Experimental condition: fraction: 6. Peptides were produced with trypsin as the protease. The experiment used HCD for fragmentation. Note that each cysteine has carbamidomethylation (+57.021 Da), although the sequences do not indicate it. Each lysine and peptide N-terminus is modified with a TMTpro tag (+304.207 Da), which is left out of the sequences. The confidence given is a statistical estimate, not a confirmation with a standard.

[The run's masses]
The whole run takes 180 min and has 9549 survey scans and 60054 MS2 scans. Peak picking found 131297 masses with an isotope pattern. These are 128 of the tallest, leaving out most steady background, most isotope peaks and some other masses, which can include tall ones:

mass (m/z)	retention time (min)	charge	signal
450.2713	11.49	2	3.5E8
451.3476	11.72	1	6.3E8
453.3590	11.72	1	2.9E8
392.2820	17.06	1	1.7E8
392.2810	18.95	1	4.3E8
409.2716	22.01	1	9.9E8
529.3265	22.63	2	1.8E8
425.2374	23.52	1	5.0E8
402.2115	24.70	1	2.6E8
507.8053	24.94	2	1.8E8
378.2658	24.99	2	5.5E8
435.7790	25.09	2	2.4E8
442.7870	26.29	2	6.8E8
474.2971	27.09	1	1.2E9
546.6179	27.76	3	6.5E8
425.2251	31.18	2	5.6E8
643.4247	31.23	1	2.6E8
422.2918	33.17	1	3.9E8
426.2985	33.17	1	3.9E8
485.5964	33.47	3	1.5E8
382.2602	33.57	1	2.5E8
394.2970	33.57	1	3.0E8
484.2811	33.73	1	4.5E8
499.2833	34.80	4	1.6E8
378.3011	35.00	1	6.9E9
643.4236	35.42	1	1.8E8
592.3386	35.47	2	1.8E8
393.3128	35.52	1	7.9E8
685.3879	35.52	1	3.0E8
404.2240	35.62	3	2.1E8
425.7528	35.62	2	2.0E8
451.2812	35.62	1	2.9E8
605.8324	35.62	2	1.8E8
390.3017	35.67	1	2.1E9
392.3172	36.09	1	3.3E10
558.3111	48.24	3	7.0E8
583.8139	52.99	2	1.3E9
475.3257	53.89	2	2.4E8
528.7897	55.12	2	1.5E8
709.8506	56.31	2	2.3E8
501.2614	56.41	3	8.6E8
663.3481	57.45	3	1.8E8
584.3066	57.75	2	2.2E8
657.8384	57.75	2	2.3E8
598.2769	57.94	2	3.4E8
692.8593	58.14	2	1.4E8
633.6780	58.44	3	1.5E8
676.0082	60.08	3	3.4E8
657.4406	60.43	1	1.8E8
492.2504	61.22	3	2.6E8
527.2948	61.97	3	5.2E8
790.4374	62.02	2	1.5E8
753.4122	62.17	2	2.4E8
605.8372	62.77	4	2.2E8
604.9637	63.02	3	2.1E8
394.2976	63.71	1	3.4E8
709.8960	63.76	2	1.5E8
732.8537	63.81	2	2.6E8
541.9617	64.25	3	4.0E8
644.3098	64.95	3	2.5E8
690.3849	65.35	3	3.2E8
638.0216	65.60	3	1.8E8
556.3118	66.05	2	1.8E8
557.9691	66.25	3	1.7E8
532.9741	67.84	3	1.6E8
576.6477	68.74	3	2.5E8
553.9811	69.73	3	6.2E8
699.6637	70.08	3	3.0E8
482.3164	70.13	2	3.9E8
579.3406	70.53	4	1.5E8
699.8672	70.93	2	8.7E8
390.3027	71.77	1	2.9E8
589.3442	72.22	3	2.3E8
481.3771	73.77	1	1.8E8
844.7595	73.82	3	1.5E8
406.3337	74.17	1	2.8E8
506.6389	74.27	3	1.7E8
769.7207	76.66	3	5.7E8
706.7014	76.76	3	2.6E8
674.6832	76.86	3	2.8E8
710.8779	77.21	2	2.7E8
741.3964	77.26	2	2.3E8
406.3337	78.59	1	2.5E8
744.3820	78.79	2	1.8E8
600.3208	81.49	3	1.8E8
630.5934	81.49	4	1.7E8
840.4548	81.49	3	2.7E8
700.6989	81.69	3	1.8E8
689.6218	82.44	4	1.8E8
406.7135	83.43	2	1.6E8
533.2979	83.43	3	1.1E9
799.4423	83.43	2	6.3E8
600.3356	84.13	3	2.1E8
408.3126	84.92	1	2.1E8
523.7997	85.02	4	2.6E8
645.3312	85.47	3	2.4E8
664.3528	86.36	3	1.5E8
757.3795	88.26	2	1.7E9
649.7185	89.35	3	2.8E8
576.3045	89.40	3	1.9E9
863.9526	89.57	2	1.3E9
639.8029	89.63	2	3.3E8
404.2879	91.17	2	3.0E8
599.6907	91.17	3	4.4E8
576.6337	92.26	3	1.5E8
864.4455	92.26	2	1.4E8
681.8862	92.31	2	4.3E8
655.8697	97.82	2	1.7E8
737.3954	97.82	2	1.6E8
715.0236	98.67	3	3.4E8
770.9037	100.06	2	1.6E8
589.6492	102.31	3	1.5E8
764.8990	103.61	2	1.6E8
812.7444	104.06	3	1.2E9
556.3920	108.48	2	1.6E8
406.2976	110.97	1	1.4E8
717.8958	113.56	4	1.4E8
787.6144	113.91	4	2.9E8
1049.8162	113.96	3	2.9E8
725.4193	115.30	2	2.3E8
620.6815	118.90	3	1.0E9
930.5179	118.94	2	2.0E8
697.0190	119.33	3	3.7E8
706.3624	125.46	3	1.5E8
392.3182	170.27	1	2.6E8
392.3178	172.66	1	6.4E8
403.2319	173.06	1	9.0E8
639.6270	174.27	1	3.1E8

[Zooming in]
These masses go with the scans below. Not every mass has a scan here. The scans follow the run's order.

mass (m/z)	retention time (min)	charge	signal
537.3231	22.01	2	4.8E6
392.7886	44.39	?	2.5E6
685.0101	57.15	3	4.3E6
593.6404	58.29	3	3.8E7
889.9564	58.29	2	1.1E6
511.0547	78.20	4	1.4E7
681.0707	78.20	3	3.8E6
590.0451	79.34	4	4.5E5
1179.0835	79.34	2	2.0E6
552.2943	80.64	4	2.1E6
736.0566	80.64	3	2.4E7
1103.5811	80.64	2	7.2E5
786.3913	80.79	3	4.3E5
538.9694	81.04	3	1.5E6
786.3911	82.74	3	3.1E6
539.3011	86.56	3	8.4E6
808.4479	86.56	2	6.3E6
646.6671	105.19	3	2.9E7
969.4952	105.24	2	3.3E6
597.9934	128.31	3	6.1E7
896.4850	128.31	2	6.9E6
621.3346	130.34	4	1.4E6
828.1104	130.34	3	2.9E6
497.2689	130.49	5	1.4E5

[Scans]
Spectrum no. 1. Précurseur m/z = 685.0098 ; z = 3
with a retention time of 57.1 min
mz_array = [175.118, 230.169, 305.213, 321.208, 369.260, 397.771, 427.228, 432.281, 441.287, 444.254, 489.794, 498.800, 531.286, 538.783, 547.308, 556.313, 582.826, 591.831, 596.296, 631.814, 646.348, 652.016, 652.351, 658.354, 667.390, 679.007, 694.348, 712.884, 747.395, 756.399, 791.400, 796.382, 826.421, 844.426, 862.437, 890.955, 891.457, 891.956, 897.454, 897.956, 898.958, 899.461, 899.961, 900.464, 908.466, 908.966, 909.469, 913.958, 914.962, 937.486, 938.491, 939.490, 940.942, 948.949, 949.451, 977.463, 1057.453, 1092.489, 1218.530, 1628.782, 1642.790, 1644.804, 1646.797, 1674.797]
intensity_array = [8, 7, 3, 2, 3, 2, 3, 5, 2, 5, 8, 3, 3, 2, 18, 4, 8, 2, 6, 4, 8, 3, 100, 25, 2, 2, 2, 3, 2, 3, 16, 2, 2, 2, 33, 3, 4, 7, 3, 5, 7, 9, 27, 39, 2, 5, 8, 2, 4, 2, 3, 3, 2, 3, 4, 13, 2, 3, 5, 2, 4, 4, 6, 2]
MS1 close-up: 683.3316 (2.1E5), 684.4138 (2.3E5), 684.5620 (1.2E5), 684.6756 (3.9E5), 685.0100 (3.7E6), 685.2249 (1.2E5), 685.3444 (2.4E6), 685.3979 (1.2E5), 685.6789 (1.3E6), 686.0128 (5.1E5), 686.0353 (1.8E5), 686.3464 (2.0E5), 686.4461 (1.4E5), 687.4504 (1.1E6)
Matched peaks:
ion	m/z
y1	175.118
y4	444.254
y5	531.286
y6	694.348
y7	791.400
y8	862.437
y9	977.463
y10	1092.489
b1 2+	369.260
b2 2+	397.771
b4 2+	538.783
b5 2+	596.296
b6 2+	631.814
y4-NH3	427.228
y8-H2O	844.426
y12-H3PO4	1218.530
b3-H3PO4 2+	432.281
b4-H3PO4 2+	489.794
b5-H3PO4 2+	547.308
b6-H3PO4 2+	582.826
b8-H3PO4 2+	712.884
b9-H3PO4 2+	756.399
b9-H2O 2+	796.382
prec-H3PO4 3+	652.351
prec-H2O 3+	679.007
tag ion	305.213
Best match: KGS[Phospho]DDAPYSPTAR, probability 99%

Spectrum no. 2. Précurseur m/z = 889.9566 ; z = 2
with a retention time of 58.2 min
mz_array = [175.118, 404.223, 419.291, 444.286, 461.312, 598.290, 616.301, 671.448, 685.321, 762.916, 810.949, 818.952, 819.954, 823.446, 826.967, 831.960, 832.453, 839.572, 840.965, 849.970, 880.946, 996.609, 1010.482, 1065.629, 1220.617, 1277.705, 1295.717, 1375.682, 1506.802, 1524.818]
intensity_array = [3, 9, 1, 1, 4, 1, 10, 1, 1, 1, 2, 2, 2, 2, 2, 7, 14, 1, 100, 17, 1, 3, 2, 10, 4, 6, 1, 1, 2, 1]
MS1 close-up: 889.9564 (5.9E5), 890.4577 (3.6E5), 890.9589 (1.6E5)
Matched peaks:
ion	m/z
y1	175.118
y3	404.223
y5	616.301
b1	461.312
b3	671.448
b6	996.609
b9	1375.682
y5-H2O	598.290
y6-H3PO4	685.321
y9-H3PO4	1010.482
y11-H3PO4	1220.617
b7-H3PO4	1065.629
b9-H3PO4	1277.705
b11-H3PO4	1506.802
prec-H3PO4 2+	840.965
prec-H2O 2+	880.946
Best match: RPLPVES[Phospho]PDTQR, probability 99%

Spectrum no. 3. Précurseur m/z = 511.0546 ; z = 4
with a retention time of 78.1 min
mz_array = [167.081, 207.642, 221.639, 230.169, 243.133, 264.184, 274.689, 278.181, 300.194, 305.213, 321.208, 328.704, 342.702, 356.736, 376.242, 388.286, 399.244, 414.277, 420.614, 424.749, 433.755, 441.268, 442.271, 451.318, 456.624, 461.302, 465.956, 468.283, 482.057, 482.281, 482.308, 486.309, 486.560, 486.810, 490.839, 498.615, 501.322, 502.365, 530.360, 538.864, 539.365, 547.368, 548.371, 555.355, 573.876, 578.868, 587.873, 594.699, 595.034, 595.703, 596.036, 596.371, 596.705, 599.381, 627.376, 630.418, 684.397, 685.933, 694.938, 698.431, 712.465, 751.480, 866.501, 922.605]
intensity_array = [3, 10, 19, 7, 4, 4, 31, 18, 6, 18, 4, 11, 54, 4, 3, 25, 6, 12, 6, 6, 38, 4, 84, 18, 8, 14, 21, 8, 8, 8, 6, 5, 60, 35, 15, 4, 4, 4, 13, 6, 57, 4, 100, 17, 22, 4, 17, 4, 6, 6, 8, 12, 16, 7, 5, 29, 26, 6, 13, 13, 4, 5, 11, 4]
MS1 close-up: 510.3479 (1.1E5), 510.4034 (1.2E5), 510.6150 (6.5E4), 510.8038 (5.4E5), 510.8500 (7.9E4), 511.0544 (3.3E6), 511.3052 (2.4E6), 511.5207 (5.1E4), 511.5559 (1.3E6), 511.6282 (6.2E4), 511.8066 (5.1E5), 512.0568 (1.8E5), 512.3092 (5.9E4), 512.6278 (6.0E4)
Matched peaks:
ion	m/z
y1	451.318
y2	548.371
y2 2+	274.689
y3 2+	490.839
y4 2+	539.365
b1	442.271
b1 2+	221.639
b2	555.355
b2 2+	278.181
b3	684.397
b3 2+	342.702
b4 2+	399.244
b7 3+	498.615
y2-H2O	530.360
y5-H3PO4 2+	573.876
y6-H3PO4 2+	630.418
y7-H3PO4 2+	694.938
y8-H3PO4 2+	751.480
b5-H3PO4	866.501
b5-H3PO4 2+	433.755
b6-H3PO4 2+	482.281
b7-H3PO4 2+	698.431
a1	414.277
prec-H3PO4 4+	486.560
LE internal	243.133
tag ion	305.213
prec-H3PO4 4+ 13C	486.810
Best match: HLELS[Phospho]PKPK, probability 99%

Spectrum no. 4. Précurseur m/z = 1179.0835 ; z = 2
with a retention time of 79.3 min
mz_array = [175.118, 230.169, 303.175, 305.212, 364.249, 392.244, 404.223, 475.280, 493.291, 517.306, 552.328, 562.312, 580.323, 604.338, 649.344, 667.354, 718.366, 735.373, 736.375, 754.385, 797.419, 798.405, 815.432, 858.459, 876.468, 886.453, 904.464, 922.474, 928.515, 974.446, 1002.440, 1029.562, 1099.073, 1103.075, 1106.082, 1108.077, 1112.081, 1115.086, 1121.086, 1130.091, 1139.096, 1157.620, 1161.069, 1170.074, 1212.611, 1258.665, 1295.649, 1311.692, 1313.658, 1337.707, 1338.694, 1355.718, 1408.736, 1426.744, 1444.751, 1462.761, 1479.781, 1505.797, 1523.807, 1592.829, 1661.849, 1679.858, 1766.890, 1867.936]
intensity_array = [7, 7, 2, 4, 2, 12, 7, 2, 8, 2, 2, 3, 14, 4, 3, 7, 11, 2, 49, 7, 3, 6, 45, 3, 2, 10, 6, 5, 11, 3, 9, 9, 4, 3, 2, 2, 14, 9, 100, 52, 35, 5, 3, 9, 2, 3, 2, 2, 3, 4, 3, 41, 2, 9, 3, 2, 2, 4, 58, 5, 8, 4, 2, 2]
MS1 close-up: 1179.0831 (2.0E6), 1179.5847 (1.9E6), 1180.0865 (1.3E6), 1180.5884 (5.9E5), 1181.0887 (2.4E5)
Matched peaks: no assignments
Best match: unidentified

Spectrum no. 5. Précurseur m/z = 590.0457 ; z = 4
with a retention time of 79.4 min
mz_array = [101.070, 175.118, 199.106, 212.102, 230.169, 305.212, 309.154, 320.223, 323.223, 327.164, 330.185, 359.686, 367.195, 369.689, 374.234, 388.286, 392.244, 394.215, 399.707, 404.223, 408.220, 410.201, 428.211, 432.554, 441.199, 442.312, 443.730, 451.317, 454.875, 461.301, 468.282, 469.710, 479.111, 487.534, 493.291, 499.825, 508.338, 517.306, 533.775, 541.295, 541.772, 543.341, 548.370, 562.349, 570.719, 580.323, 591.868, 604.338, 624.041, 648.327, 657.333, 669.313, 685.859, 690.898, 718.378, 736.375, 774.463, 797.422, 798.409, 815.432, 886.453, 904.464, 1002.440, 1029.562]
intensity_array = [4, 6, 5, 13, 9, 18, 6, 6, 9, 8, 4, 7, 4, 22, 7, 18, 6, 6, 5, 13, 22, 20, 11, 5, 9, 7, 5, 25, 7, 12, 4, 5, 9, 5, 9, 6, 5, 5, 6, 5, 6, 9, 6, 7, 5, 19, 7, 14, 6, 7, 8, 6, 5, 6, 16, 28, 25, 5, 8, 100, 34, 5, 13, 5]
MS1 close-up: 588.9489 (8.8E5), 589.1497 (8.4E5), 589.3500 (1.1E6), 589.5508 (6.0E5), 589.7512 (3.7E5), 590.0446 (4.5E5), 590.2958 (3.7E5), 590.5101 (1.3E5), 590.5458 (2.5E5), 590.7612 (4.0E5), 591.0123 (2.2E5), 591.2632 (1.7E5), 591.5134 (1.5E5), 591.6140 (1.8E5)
Matched peaks:
ion	m/z
y1	175.118
y3	404.223
y4	517.306
y5	604.338
y6	718.378
y7	815.432
y7 2+	408.220
y9	1029.562
b1	392.244
b2	493.291
b3	580.323
b7	1002.440
y7-H2O	797.422
y7-NH3	798.409
y7-NH3 2+	399.707
b5-H3PO4	736.375
b7-H3PO4	904.464
PTQ-H2O internal	309.154
PTQ internal	327.164
PAPT internal	367.195
PTQT internal	428.211
PTQTL internal	541.295
Imm-Q	101.070
tag ion	305.212
Best match: STSSS[Phospho]PAPTQTLPNSITQR, probability 70%; else STSS[Phospho]SPAPTQTLPNSITQR, probability 25%

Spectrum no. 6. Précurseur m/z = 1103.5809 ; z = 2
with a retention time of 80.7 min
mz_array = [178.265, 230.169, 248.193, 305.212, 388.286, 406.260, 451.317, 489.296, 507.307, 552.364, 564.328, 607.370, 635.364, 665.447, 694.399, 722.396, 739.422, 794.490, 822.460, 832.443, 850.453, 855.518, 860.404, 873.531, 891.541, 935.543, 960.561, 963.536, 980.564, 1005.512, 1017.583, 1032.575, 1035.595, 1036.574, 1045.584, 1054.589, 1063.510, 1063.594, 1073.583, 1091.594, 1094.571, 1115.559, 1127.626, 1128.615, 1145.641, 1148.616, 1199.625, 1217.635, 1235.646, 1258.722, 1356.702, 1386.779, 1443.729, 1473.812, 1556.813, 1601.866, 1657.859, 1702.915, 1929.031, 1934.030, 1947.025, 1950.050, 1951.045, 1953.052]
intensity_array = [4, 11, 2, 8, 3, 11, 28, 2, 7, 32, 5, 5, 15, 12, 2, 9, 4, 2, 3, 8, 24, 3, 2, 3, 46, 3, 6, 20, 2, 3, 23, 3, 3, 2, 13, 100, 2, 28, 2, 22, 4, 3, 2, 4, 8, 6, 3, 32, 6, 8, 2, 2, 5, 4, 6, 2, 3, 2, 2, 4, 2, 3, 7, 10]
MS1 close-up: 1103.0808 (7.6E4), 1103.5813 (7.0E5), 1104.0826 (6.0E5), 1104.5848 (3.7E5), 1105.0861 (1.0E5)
Matched peaks:
ion	m/z
y1	451.317
y2	552.364
y3	665.447
y4	794.490
y5	891.541
y7	1115.559
y9	1356.702
b1	406.260
b2	507.307
b3	564.328
b4	635.364
b5	722.396
b6	850.453
b7	963.536
b8	1091.594
b9	1148.616
y5-H2O	873.531
y6-H3PO4	960.561
y7-H3PO4	1017.583
y8-H3PO4	1145.641
y9-H3PO4	1258.722
y10-H3PO4	1386.779
y11-H3PO4	1473.812
y13-H3PO4	1601.866
y14-H3PO4	1702.915
b2-H2O	489.296
b6-H2O	832.443
b8-H2O	1073.583
b10-H3PO4	1217.635
b12-H3PO4	1443.729
b13-H3PO4	1556.813
b14-H3PO4	1657.859
a4	607.370
a5	694.399
a6	822.460
a7	935.543
a8	1063.594
prec-H3PO4 2+	1054.589
prec-H2O 2+	1094.571
tag ion	305.212
Best match: TTGASQLQGS[Phospho]PEITK, probability 99%

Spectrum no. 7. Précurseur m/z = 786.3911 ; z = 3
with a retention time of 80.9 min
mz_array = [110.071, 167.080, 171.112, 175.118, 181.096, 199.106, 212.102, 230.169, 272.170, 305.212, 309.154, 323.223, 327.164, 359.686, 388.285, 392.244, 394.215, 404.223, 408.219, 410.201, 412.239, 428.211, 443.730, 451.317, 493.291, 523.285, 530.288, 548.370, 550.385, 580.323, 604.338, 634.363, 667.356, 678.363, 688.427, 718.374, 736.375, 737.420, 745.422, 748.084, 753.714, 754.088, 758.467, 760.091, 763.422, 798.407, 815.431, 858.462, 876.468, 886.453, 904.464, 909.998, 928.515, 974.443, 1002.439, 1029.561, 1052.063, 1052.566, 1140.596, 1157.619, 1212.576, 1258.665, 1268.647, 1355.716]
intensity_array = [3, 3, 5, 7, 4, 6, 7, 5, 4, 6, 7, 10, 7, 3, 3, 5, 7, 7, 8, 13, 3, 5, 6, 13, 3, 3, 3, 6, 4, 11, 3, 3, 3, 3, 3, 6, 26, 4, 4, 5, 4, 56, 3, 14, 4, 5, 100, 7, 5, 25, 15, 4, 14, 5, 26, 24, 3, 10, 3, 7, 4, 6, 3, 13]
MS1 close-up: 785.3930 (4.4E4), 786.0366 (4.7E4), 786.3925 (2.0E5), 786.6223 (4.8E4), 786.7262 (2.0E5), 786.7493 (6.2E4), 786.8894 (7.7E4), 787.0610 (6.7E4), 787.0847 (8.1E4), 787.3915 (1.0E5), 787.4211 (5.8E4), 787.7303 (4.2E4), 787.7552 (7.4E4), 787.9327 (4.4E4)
Matched peaks:
ion	m/z
y1	175.118
y3	404.223
y5	604.338
y6	718.374
y7	815.431
y7 2+	408.219
y8	928.515
y9	1029.561
y10	1157.619
y11	1258.665
y12	1355.716
y12 2+	678.363
b1	392.244
b2	493.291
b3	580.323
b4	667.356
b7	1002.439
y7-NH3	798.407
y10-NH3	1140.596
b5-H3PO4	736.375
b7-H3PO4	904.464
a7	974.443
PT-CO internal	171.112
PT-H2O internal	181.096
PT internal	199.106
PN internal	212.102
PTQ-H2O internal	309.154
PTQ internal	327.164
PTQT internal	428.211
tag ion	305.212
Best match: STSSS[Phospho]PAPTQTLPNSITQR, probability 95%

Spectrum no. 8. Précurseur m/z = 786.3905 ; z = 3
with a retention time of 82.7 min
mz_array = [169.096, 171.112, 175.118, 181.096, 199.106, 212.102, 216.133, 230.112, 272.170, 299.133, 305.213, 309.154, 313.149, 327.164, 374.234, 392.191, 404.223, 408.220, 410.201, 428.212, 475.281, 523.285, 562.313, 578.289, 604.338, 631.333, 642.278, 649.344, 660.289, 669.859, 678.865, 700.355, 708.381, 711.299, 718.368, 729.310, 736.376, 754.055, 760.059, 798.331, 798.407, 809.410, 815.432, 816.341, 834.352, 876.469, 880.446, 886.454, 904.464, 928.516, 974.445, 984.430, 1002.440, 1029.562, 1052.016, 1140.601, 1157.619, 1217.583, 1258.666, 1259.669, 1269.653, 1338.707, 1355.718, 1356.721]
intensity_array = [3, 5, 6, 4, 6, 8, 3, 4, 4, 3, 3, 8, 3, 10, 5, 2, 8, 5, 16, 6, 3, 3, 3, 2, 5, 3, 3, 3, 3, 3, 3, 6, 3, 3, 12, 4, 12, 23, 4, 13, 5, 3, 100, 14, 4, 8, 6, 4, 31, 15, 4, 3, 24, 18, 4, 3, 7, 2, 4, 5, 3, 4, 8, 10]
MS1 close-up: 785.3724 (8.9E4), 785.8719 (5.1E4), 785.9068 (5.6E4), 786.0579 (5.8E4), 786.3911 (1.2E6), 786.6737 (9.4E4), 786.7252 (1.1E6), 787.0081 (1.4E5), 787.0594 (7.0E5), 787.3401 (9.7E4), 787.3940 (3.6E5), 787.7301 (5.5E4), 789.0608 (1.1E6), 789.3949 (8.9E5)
The same precursor as scan 7, but 2 min later. A modification may sit on another residue here, which would move the fragments between the two sites. The peaks in common include scan 7's y5, y7, y7 2+, y8, y9, y10, y11 and y12.
Matched peaks:
ion	m/z
y1	175.118
y3	404.223
y5	604.338
y7	815.432
y7 2+	408.220
y8	928.516
y9	1029.562
y10	1157.619
y11	1258.666
y12	1355.718
b3	660.289
b5	834.352
b7	1002.440
y7-NH3	798.407
y10-NH3	1140.601
b2-H3PO4	475.281
b3-H3PO4	562.313
b3-H2O	642.278
b4-H3PO4	649.344
b4-H2O	729.310
b5-H3PO4	736.376
b5-H2O	816.341
b7-H3PO4	904.464
b7-H2O	984.430
a7	974.445
PA internal	169.096
PT-CO internal	171.112
PT-H2O internal	181.096
PT internal	199.106
PN internal	212.102
TQ internal	230.112
PNS internal	299.133
PTQ-H2O internal	309.154
PTQ internal	327.164
PTQT internal	428.212
tag ion	305.213
y11 13C	1259.669
y12 13C	1356.721
Best match: S[Phospho]TSSSPAPTQTLPNSITQR, probability 85%; else ST[Phospho]SSSPAPTQTLPNSITQR, probability 10%; else STS[Phospho]SSPAPTQTLPNSITQR, probability 5%

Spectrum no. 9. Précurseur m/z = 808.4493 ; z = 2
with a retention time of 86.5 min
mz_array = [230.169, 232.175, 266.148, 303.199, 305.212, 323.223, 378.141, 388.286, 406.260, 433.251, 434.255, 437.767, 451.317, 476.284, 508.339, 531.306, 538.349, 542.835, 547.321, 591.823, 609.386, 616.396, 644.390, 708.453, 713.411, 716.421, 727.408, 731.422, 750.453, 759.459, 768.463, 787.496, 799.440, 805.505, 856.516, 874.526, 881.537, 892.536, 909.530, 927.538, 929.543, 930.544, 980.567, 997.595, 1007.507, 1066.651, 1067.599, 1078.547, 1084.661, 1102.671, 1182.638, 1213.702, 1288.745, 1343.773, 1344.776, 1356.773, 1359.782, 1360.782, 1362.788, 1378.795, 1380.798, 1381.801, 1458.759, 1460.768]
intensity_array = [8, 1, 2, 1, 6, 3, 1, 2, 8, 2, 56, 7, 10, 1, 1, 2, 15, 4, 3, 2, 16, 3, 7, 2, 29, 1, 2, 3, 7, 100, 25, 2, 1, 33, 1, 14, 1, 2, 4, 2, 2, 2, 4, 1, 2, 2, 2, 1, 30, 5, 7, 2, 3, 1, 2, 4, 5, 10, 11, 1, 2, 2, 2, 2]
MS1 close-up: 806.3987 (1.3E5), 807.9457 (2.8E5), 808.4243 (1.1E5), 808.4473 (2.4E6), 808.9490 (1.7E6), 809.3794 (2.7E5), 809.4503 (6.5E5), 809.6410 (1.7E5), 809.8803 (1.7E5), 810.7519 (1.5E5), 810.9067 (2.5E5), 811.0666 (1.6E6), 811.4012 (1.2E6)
Matched peaks:
ion	m/z
y1	451.317
y2	538.349
y3	609.386
y4	708.453
y5	805.505
y8	1182.638
y8 2+	591.823
b1	434.255
b2	531.306
b3	644.390
b6	1007.507
b7	1078.547
y5-H2O	787.496
y6-H3PO4	874.526
y6-H3PO4 2+	437.767
y8-H3PO4	1084.661
y8-H3PO4 2+	542.835
b4-H3PO4	713.411
b6-H3PO4	909.530
b7-H3PO4	980.567
b8-H3PO4	1067.599
a1	406.260
a3	616.396
prec-H3PO4 2+	759.459
prec-H2O 2+	799.440
PLS[Phospho] internal	378.141
tag ion	305.212
Best match: EPLS[Phospho]PVASK, probability 99%

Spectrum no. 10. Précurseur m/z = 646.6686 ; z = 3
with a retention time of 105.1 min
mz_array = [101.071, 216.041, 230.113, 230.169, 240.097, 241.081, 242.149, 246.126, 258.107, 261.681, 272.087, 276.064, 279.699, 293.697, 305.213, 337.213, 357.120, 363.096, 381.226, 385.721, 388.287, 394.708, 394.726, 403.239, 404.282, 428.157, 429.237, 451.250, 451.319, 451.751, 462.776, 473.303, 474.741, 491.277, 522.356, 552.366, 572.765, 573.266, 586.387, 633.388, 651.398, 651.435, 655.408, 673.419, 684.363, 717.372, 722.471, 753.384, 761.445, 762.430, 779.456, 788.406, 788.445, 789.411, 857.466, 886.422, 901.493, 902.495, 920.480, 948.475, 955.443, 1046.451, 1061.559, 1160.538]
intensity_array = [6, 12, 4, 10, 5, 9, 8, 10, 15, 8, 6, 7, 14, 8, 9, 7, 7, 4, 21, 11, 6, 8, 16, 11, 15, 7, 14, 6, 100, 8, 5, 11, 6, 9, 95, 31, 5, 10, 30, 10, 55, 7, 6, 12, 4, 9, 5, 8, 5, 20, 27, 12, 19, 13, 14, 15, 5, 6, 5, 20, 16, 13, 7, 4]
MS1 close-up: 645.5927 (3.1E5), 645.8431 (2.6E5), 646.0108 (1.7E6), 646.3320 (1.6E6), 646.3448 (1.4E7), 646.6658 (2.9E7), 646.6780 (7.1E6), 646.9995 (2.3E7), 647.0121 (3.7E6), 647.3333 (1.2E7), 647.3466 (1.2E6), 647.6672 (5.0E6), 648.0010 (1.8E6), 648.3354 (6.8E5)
Matched peaks:
ion	m/z
y1	451.319
y2	522.356
y2 2+	261.681
y3	651.398
y4	779.456
b1	404.282
b3	684.363
b5	886.422
b6	1046.451
y3-H2O	633.388
y4-H2O	761.445
y4-NH3	762.430
y4-H2O 2+	381.226
b2-H3PO4	473.303
b3-H3PO4	586.387
b4-H3PO4	673.419
b4-H2O	753.384
b5-H3PO4	788.445
b6-H3PO4	948.475
b7-H3PO4	1061.559
QE-CO internal	230.113
QE-H2O internal	240.097
IQ internal	242.149
QE internal	258.107
DC internal	276.064
SDC internal	363.096
Imm-Q	101.071
tag ion	305.213
Best match: VS[Phospho]LSDCIQEAK, probability 99%

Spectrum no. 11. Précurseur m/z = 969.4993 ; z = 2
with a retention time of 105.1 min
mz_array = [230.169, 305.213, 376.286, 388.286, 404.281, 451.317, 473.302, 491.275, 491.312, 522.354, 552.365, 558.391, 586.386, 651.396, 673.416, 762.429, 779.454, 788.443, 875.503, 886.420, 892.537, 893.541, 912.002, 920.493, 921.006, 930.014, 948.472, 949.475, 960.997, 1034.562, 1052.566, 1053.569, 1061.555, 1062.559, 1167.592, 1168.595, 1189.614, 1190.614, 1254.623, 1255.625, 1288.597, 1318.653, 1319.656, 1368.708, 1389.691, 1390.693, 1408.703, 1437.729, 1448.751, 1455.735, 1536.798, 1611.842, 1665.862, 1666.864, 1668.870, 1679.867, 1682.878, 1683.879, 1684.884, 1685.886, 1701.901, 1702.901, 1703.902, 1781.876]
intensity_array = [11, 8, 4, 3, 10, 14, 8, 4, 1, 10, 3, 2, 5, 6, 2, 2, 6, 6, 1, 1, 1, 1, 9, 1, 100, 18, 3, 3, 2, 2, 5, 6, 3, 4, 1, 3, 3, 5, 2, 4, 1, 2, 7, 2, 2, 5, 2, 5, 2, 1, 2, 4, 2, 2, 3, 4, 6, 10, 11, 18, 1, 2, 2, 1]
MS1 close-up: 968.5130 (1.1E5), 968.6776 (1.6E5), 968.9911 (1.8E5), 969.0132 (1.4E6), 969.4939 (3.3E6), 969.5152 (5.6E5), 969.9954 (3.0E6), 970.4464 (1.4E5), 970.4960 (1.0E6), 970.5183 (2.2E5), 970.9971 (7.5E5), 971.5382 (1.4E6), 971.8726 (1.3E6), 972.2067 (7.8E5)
Same neutral mass as scan 10, in a different charge state and at about the same time. Recurring here: scan 10's b1, b5, y1, y2, y3 and y4.
Matched peaks:
ion	m/z
y1	451.317
y2	522.354
y3	651.396
y4	779.454
y5	892.537
y6	1052.566
y7	1167.592
y8	1254.623
b1	404.281
b5	886.420
y4-NH3	762.429
y5-NH3	875.503
y6-H2O	1034.562
b2-H3PO4	473.302
b3-H3PO4	586.386
b4-H3PO4	673.416
b5-H3PO4	788.443
b6-H3PO4	948.472
b7-H3PO4	1061.555
b8-H3PO4	1189.614
b9-H3PO4	1318.653
b10-H3PO4	1389.691
a1	376.286
tag ion	305.213
y5 13C	893.541
b6-H3PO4 13C	949.475
y6 13C	1053.569
Best match: VS[Phospho]LSDCIQEAK, probability 75%; else VSLS[Phospho]DCIQEAK, probability 10%

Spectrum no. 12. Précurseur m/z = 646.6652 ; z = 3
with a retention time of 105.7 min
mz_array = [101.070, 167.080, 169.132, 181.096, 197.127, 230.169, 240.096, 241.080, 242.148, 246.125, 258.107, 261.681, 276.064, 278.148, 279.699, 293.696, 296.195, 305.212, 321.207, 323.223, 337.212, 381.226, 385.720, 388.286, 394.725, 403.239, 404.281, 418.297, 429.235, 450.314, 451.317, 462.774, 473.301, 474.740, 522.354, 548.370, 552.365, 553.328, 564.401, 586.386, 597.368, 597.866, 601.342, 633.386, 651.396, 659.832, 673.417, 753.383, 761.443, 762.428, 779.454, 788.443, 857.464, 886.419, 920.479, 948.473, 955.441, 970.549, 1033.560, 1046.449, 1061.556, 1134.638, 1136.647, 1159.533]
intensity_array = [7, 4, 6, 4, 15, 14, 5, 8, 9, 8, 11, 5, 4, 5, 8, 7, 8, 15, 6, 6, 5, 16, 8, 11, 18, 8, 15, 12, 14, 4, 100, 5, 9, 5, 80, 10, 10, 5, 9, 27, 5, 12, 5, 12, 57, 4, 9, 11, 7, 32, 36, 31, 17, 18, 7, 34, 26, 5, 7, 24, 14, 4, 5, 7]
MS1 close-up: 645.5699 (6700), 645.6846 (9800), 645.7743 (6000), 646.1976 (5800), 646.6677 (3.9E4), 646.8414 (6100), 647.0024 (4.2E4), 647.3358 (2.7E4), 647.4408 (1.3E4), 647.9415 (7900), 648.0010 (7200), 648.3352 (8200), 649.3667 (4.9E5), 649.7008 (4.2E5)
Same precursor as scan 10. Recurring here: scan 10's b1, b5, b6, y1, y2, y2 2+, y3 and y4.
Matched peaks:
ion	m/z
y1	451.317
y2	522.354
y2 2+	261.681
y3	651.396
y4	779.454
b1	404.281
b5	886.419
b6	1046.449
b7	1159.533
y3-H2O	633.386
y4-H2O	761.443
y4-NH3	762.428
y4-H2O 2+	381.226
b2-H3PO4	473.301
b3-H3PO4	586.386
b4-H3PO4	673.417
b4-H2O	753.383
b5-H3PO4	788.443
b6-H3PO4	948.473
b7-H3PO4	1061.556
QE-H2O internal	240.096
IQ internal	242.148
QE internal	258.107
DC internal	276.064
Imm-Q	101.070
tag ion	305.212
Best match: VS[Phospho]LSDCIQEAK, probability 98%

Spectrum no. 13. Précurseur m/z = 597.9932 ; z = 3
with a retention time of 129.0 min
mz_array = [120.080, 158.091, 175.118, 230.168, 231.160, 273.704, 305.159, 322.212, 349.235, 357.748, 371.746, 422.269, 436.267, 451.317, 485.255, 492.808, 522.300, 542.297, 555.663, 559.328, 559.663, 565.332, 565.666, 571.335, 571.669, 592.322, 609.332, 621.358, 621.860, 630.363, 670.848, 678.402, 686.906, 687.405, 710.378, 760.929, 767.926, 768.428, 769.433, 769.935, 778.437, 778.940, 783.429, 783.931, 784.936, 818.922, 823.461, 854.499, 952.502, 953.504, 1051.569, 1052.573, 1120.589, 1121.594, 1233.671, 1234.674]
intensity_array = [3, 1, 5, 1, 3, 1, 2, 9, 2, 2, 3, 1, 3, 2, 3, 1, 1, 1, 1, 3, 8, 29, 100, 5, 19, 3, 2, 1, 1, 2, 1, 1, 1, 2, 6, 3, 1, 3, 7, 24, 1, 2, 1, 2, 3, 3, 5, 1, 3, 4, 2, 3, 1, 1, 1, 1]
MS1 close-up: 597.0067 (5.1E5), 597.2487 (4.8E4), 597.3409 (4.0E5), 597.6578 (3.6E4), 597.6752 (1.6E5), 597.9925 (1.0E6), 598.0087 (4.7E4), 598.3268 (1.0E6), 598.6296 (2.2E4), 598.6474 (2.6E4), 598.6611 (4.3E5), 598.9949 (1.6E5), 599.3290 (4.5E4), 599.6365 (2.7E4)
Matched peaks:
ion	m/z
y1	175.118
y4	522.300
y5	609.332
y6	710.378
y7	823.461
y8	952.502
y9	1051.569
b1 2+	231.160
b5 2+	485.255
b7 2+	592.322
y1-NH3	158.091
y2-NH3	305.159
y10-H3PO4	1120.589
y11-H3PO4	1233.671
b3-H3PO4 2+	322.212
b4-H3PO4 2+	371.746
b5-H3PO4 2+	436.267
b6-H3PO4 2+	492.808
b9-H3PO4 2+	630.363
b10-H3PO4 2+	686.906
prec-H3PO4 3+	565.332
Imm-F	120.080
b10-H3PO4 2+ 13C	687.405
y8 13C	953.504
y10-H3PO4 13C	1121.594
y11-H3PO4 13C	1234.674
Best match: RLS[Phospho]VELTSSLFR, probability 99%

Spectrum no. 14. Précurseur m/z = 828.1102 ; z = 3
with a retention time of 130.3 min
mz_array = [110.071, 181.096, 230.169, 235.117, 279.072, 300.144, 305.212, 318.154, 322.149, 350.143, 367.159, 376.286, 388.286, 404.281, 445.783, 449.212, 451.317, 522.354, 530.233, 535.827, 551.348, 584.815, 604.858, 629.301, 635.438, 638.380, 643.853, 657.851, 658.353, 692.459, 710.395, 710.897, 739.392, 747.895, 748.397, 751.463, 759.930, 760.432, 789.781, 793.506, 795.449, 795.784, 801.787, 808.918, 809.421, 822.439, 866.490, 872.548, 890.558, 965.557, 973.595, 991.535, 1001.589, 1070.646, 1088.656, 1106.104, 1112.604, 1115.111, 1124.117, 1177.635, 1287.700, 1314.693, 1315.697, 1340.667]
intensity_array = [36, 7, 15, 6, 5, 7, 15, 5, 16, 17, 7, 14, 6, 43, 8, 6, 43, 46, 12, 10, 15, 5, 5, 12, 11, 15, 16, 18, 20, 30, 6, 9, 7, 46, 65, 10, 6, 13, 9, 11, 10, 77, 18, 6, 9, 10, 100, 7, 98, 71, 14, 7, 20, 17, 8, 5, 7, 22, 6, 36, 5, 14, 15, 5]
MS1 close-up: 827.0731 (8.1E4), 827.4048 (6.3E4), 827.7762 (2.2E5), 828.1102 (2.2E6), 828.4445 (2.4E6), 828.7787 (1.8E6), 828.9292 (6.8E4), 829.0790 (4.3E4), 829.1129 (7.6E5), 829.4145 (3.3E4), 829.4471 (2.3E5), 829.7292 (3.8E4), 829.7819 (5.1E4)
Matched peaks:
ion	m/z
y1	451.317
y2	522.354
y3	635.438
y4	692.459
y5	793.506
y6	890.558
y6 2+	445.783
y8 2+	584.815
y12 2+	808.918
b1	404.281
b2	551.348
b3	638.380
b4	751.463
b5	866.490
b6	965.557
b8	1177.635
b9	1314.693
b9 2+	657.851
y6-H2O	872.548
y7-H3PO4	973.595
y8-H3PO4	1070.646
y8-H3PO4 2+	535.827
y11-H3PO4 2+	710.395
y12-H3PO4 2+	759.930
b11-H3PO4 2+	747.895
a1	376.286
prec-H3PO4 3+	795.449
prec-NH3 3+	822.439
HP internal	235.117
PT[Phospho] internal	279.072
PDH internal	350.143
VPDH internal	449.212
Imm-H	110.071
tag ion	305.212
b9 2+ 13C	658.353
y11-H3PO4 2+ 13C	710.897
b11-H3PO4 2+ 13C	748.397
y12 2+ 13C	809.421
b9 13C	1315.697
Best match: VFSLDVPDHPT[Phospho]PTGLAK, probability 99%

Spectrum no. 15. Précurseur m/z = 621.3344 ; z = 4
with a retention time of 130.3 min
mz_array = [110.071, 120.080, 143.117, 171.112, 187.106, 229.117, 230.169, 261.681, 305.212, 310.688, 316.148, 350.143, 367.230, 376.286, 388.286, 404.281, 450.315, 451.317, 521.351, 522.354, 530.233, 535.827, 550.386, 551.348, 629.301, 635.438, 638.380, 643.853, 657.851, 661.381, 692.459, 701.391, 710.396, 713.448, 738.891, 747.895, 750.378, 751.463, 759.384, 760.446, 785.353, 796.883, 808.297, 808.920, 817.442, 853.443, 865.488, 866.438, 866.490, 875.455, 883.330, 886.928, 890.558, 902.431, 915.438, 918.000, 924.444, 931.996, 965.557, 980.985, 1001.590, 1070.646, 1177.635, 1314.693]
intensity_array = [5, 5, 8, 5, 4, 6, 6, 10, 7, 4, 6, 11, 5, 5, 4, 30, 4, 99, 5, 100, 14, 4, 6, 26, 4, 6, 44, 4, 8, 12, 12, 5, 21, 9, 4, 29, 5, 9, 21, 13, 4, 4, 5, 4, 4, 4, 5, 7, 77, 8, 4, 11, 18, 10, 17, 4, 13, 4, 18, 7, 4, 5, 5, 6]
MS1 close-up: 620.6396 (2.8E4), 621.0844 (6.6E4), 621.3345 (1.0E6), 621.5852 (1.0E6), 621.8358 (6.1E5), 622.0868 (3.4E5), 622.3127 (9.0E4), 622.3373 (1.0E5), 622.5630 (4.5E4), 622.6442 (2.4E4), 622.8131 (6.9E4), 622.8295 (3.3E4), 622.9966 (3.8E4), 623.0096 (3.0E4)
The same neutral mass as scan 14, at another charge and at about the same time. Shared peaks include that scan's b9, b9 2+, y1, y2, y3, y4, y6 and y12 2+.
Matched peaks:
ion	m/z
y1	451.317
y2	522.354
y2 2+	261.681
y3	635.438
y4	692.459
y6	890.558
y11 2+	759.384
y12 2+	808.920
y13 2+	866.438
b1	404.281
b2	551.348
b3	638.380
b4	751.463
b5	866.490
b6	965.557
b8	1177.635
b9	1314.693
b9 2+	657.851
b11 2+	796.883
b14 2+	924.444
b15 2+	980.985
y8-H3PO4	1070.646
y8-H3PO4 2+	535.827
y11-H3PO4 2+	710.396
y11-H2O 2+	750.378
y13-H3PO4 2+	817.442
b11-H3PO4 2+	747.895
b13-H2O 2+	886.928
b14-H3PO4 2+	875.455
b14-H2O 2+	915.438
b15-H3PO4 2+	931.996
a1	376.286
GL-CO internal	143.117
GL internal	171.112
LD internal	229.117
SLD internal	316.148
PDH internal	350.143
Imm-H	110.071
Imm-F	120.080
tag ion	305.212
Best match: VFSLDVPDHPT[Phospho]PTGLAK, probability 99%

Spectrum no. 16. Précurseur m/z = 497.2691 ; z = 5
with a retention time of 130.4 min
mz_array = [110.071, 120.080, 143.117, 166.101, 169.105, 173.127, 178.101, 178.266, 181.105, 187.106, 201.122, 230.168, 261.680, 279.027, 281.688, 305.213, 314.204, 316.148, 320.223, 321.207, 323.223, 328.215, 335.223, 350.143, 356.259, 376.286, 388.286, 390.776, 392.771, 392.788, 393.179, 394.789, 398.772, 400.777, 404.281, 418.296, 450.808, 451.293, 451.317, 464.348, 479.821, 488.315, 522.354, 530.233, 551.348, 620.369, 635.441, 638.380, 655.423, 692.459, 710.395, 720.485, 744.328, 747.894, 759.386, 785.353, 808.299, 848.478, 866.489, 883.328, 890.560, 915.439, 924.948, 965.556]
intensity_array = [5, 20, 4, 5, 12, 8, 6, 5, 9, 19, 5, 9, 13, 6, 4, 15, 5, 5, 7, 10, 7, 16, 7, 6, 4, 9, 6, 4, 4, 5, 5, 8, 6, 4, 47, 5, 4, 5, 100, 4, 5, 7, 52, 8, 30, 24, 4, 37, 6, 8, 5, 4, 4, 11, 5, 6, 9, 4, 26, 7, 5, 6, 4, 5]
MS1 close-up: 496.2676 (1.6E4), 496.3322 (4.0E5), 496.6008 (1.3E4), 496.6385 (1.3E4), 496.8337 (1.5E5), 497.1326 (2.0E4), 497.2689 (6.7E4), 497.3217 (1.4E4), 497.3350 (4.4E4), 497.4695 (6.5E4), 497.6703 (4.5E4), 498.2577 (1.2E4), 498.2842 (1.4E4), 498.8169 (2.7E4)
The same neutral mass as scan 14, in a different charge state and at about the same time. Recurring here: that scan's b3, b5, b6, y1, y2, y3, y4 and y6.
Matched peaks:
ion	m/z
y1	451.317
y2	522.354
y2 2+	261.680
y3	635.441
y4	692.459
y6	890.560
y11 2+	759.386
b1	404.281
b2	551.348
b3	638.380
b5	866.489
b6	965.556
y11-H3PO4 2+	710.395
b3-H2O	620.369
b5-H2O	848.478
b11-H3PO4 2+	747.894
b14-H2O 2+	915.439
a1	376.286
SL-CO internal	173.127
SL internal	201.122
SLD internal	316.148
PDH internal	350.143
Imm-H	110.071
Imm-F	120.080
tag ion	305.213
Best match: VFSLDVPDHPT[Phospho]PTGLAK, probability 99%

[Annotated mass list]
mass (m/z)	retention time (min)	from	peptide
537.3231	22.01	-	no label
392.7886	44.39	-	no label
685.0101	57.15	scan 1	KGS[Phospho]DDAPYSPTAR
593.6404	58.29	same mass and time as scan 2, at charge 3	RPLPVES[Phospho]PDTQR
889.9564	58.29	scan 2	RPLPVES[Phospho]PDTQR
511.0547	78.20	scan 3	HLELS[Phospho]PKPK
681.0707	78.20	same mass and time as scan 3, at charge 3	HLELS[Phospho]PKPK
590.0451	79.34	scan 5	STSSS[Phospho]PAPTQTLPNSITQR (site uncertain)
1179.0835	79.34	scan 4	no label
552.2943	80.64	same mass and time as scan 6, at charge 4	TTGASQLQGS[Phospho]PEITK
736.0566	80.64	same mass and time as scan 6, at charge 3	TTGASQLQGS[Phospho]PEITK
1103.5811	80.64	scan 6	TTGASQLQGS[Phospho]PEITK
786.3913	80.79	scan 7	STSSS[Phospho]PAPTQTLPNSITQR
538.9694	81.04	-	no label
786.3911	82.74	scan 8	S[Phospho]TSSSPAPTQTLPNSITQR (site uncertain)
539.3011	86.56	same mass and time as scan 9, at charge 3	EPLS[Phospho]PVASK
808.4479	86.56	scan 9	EPLS[Phospho]PVASK
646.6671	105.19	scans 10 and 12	VS[Phospho]LSDCIQEAK
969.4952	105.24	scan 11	VS[Phospho]LSDCIQEAK (site uncertain)
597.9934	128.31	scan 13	RLS[Phospho]VELTSSLFR
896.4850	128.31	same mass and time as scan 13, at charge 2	RLS[Phospho]VELTSSLFR
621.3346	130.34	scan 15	VFSLDVPDHPT[Phospho]PTGLAK
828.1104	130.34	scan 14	VFSLDVPDHPT[Phospho]PTGLAK
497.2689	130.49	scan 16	VFSLDVPDHPT[Phospho]PTGLAK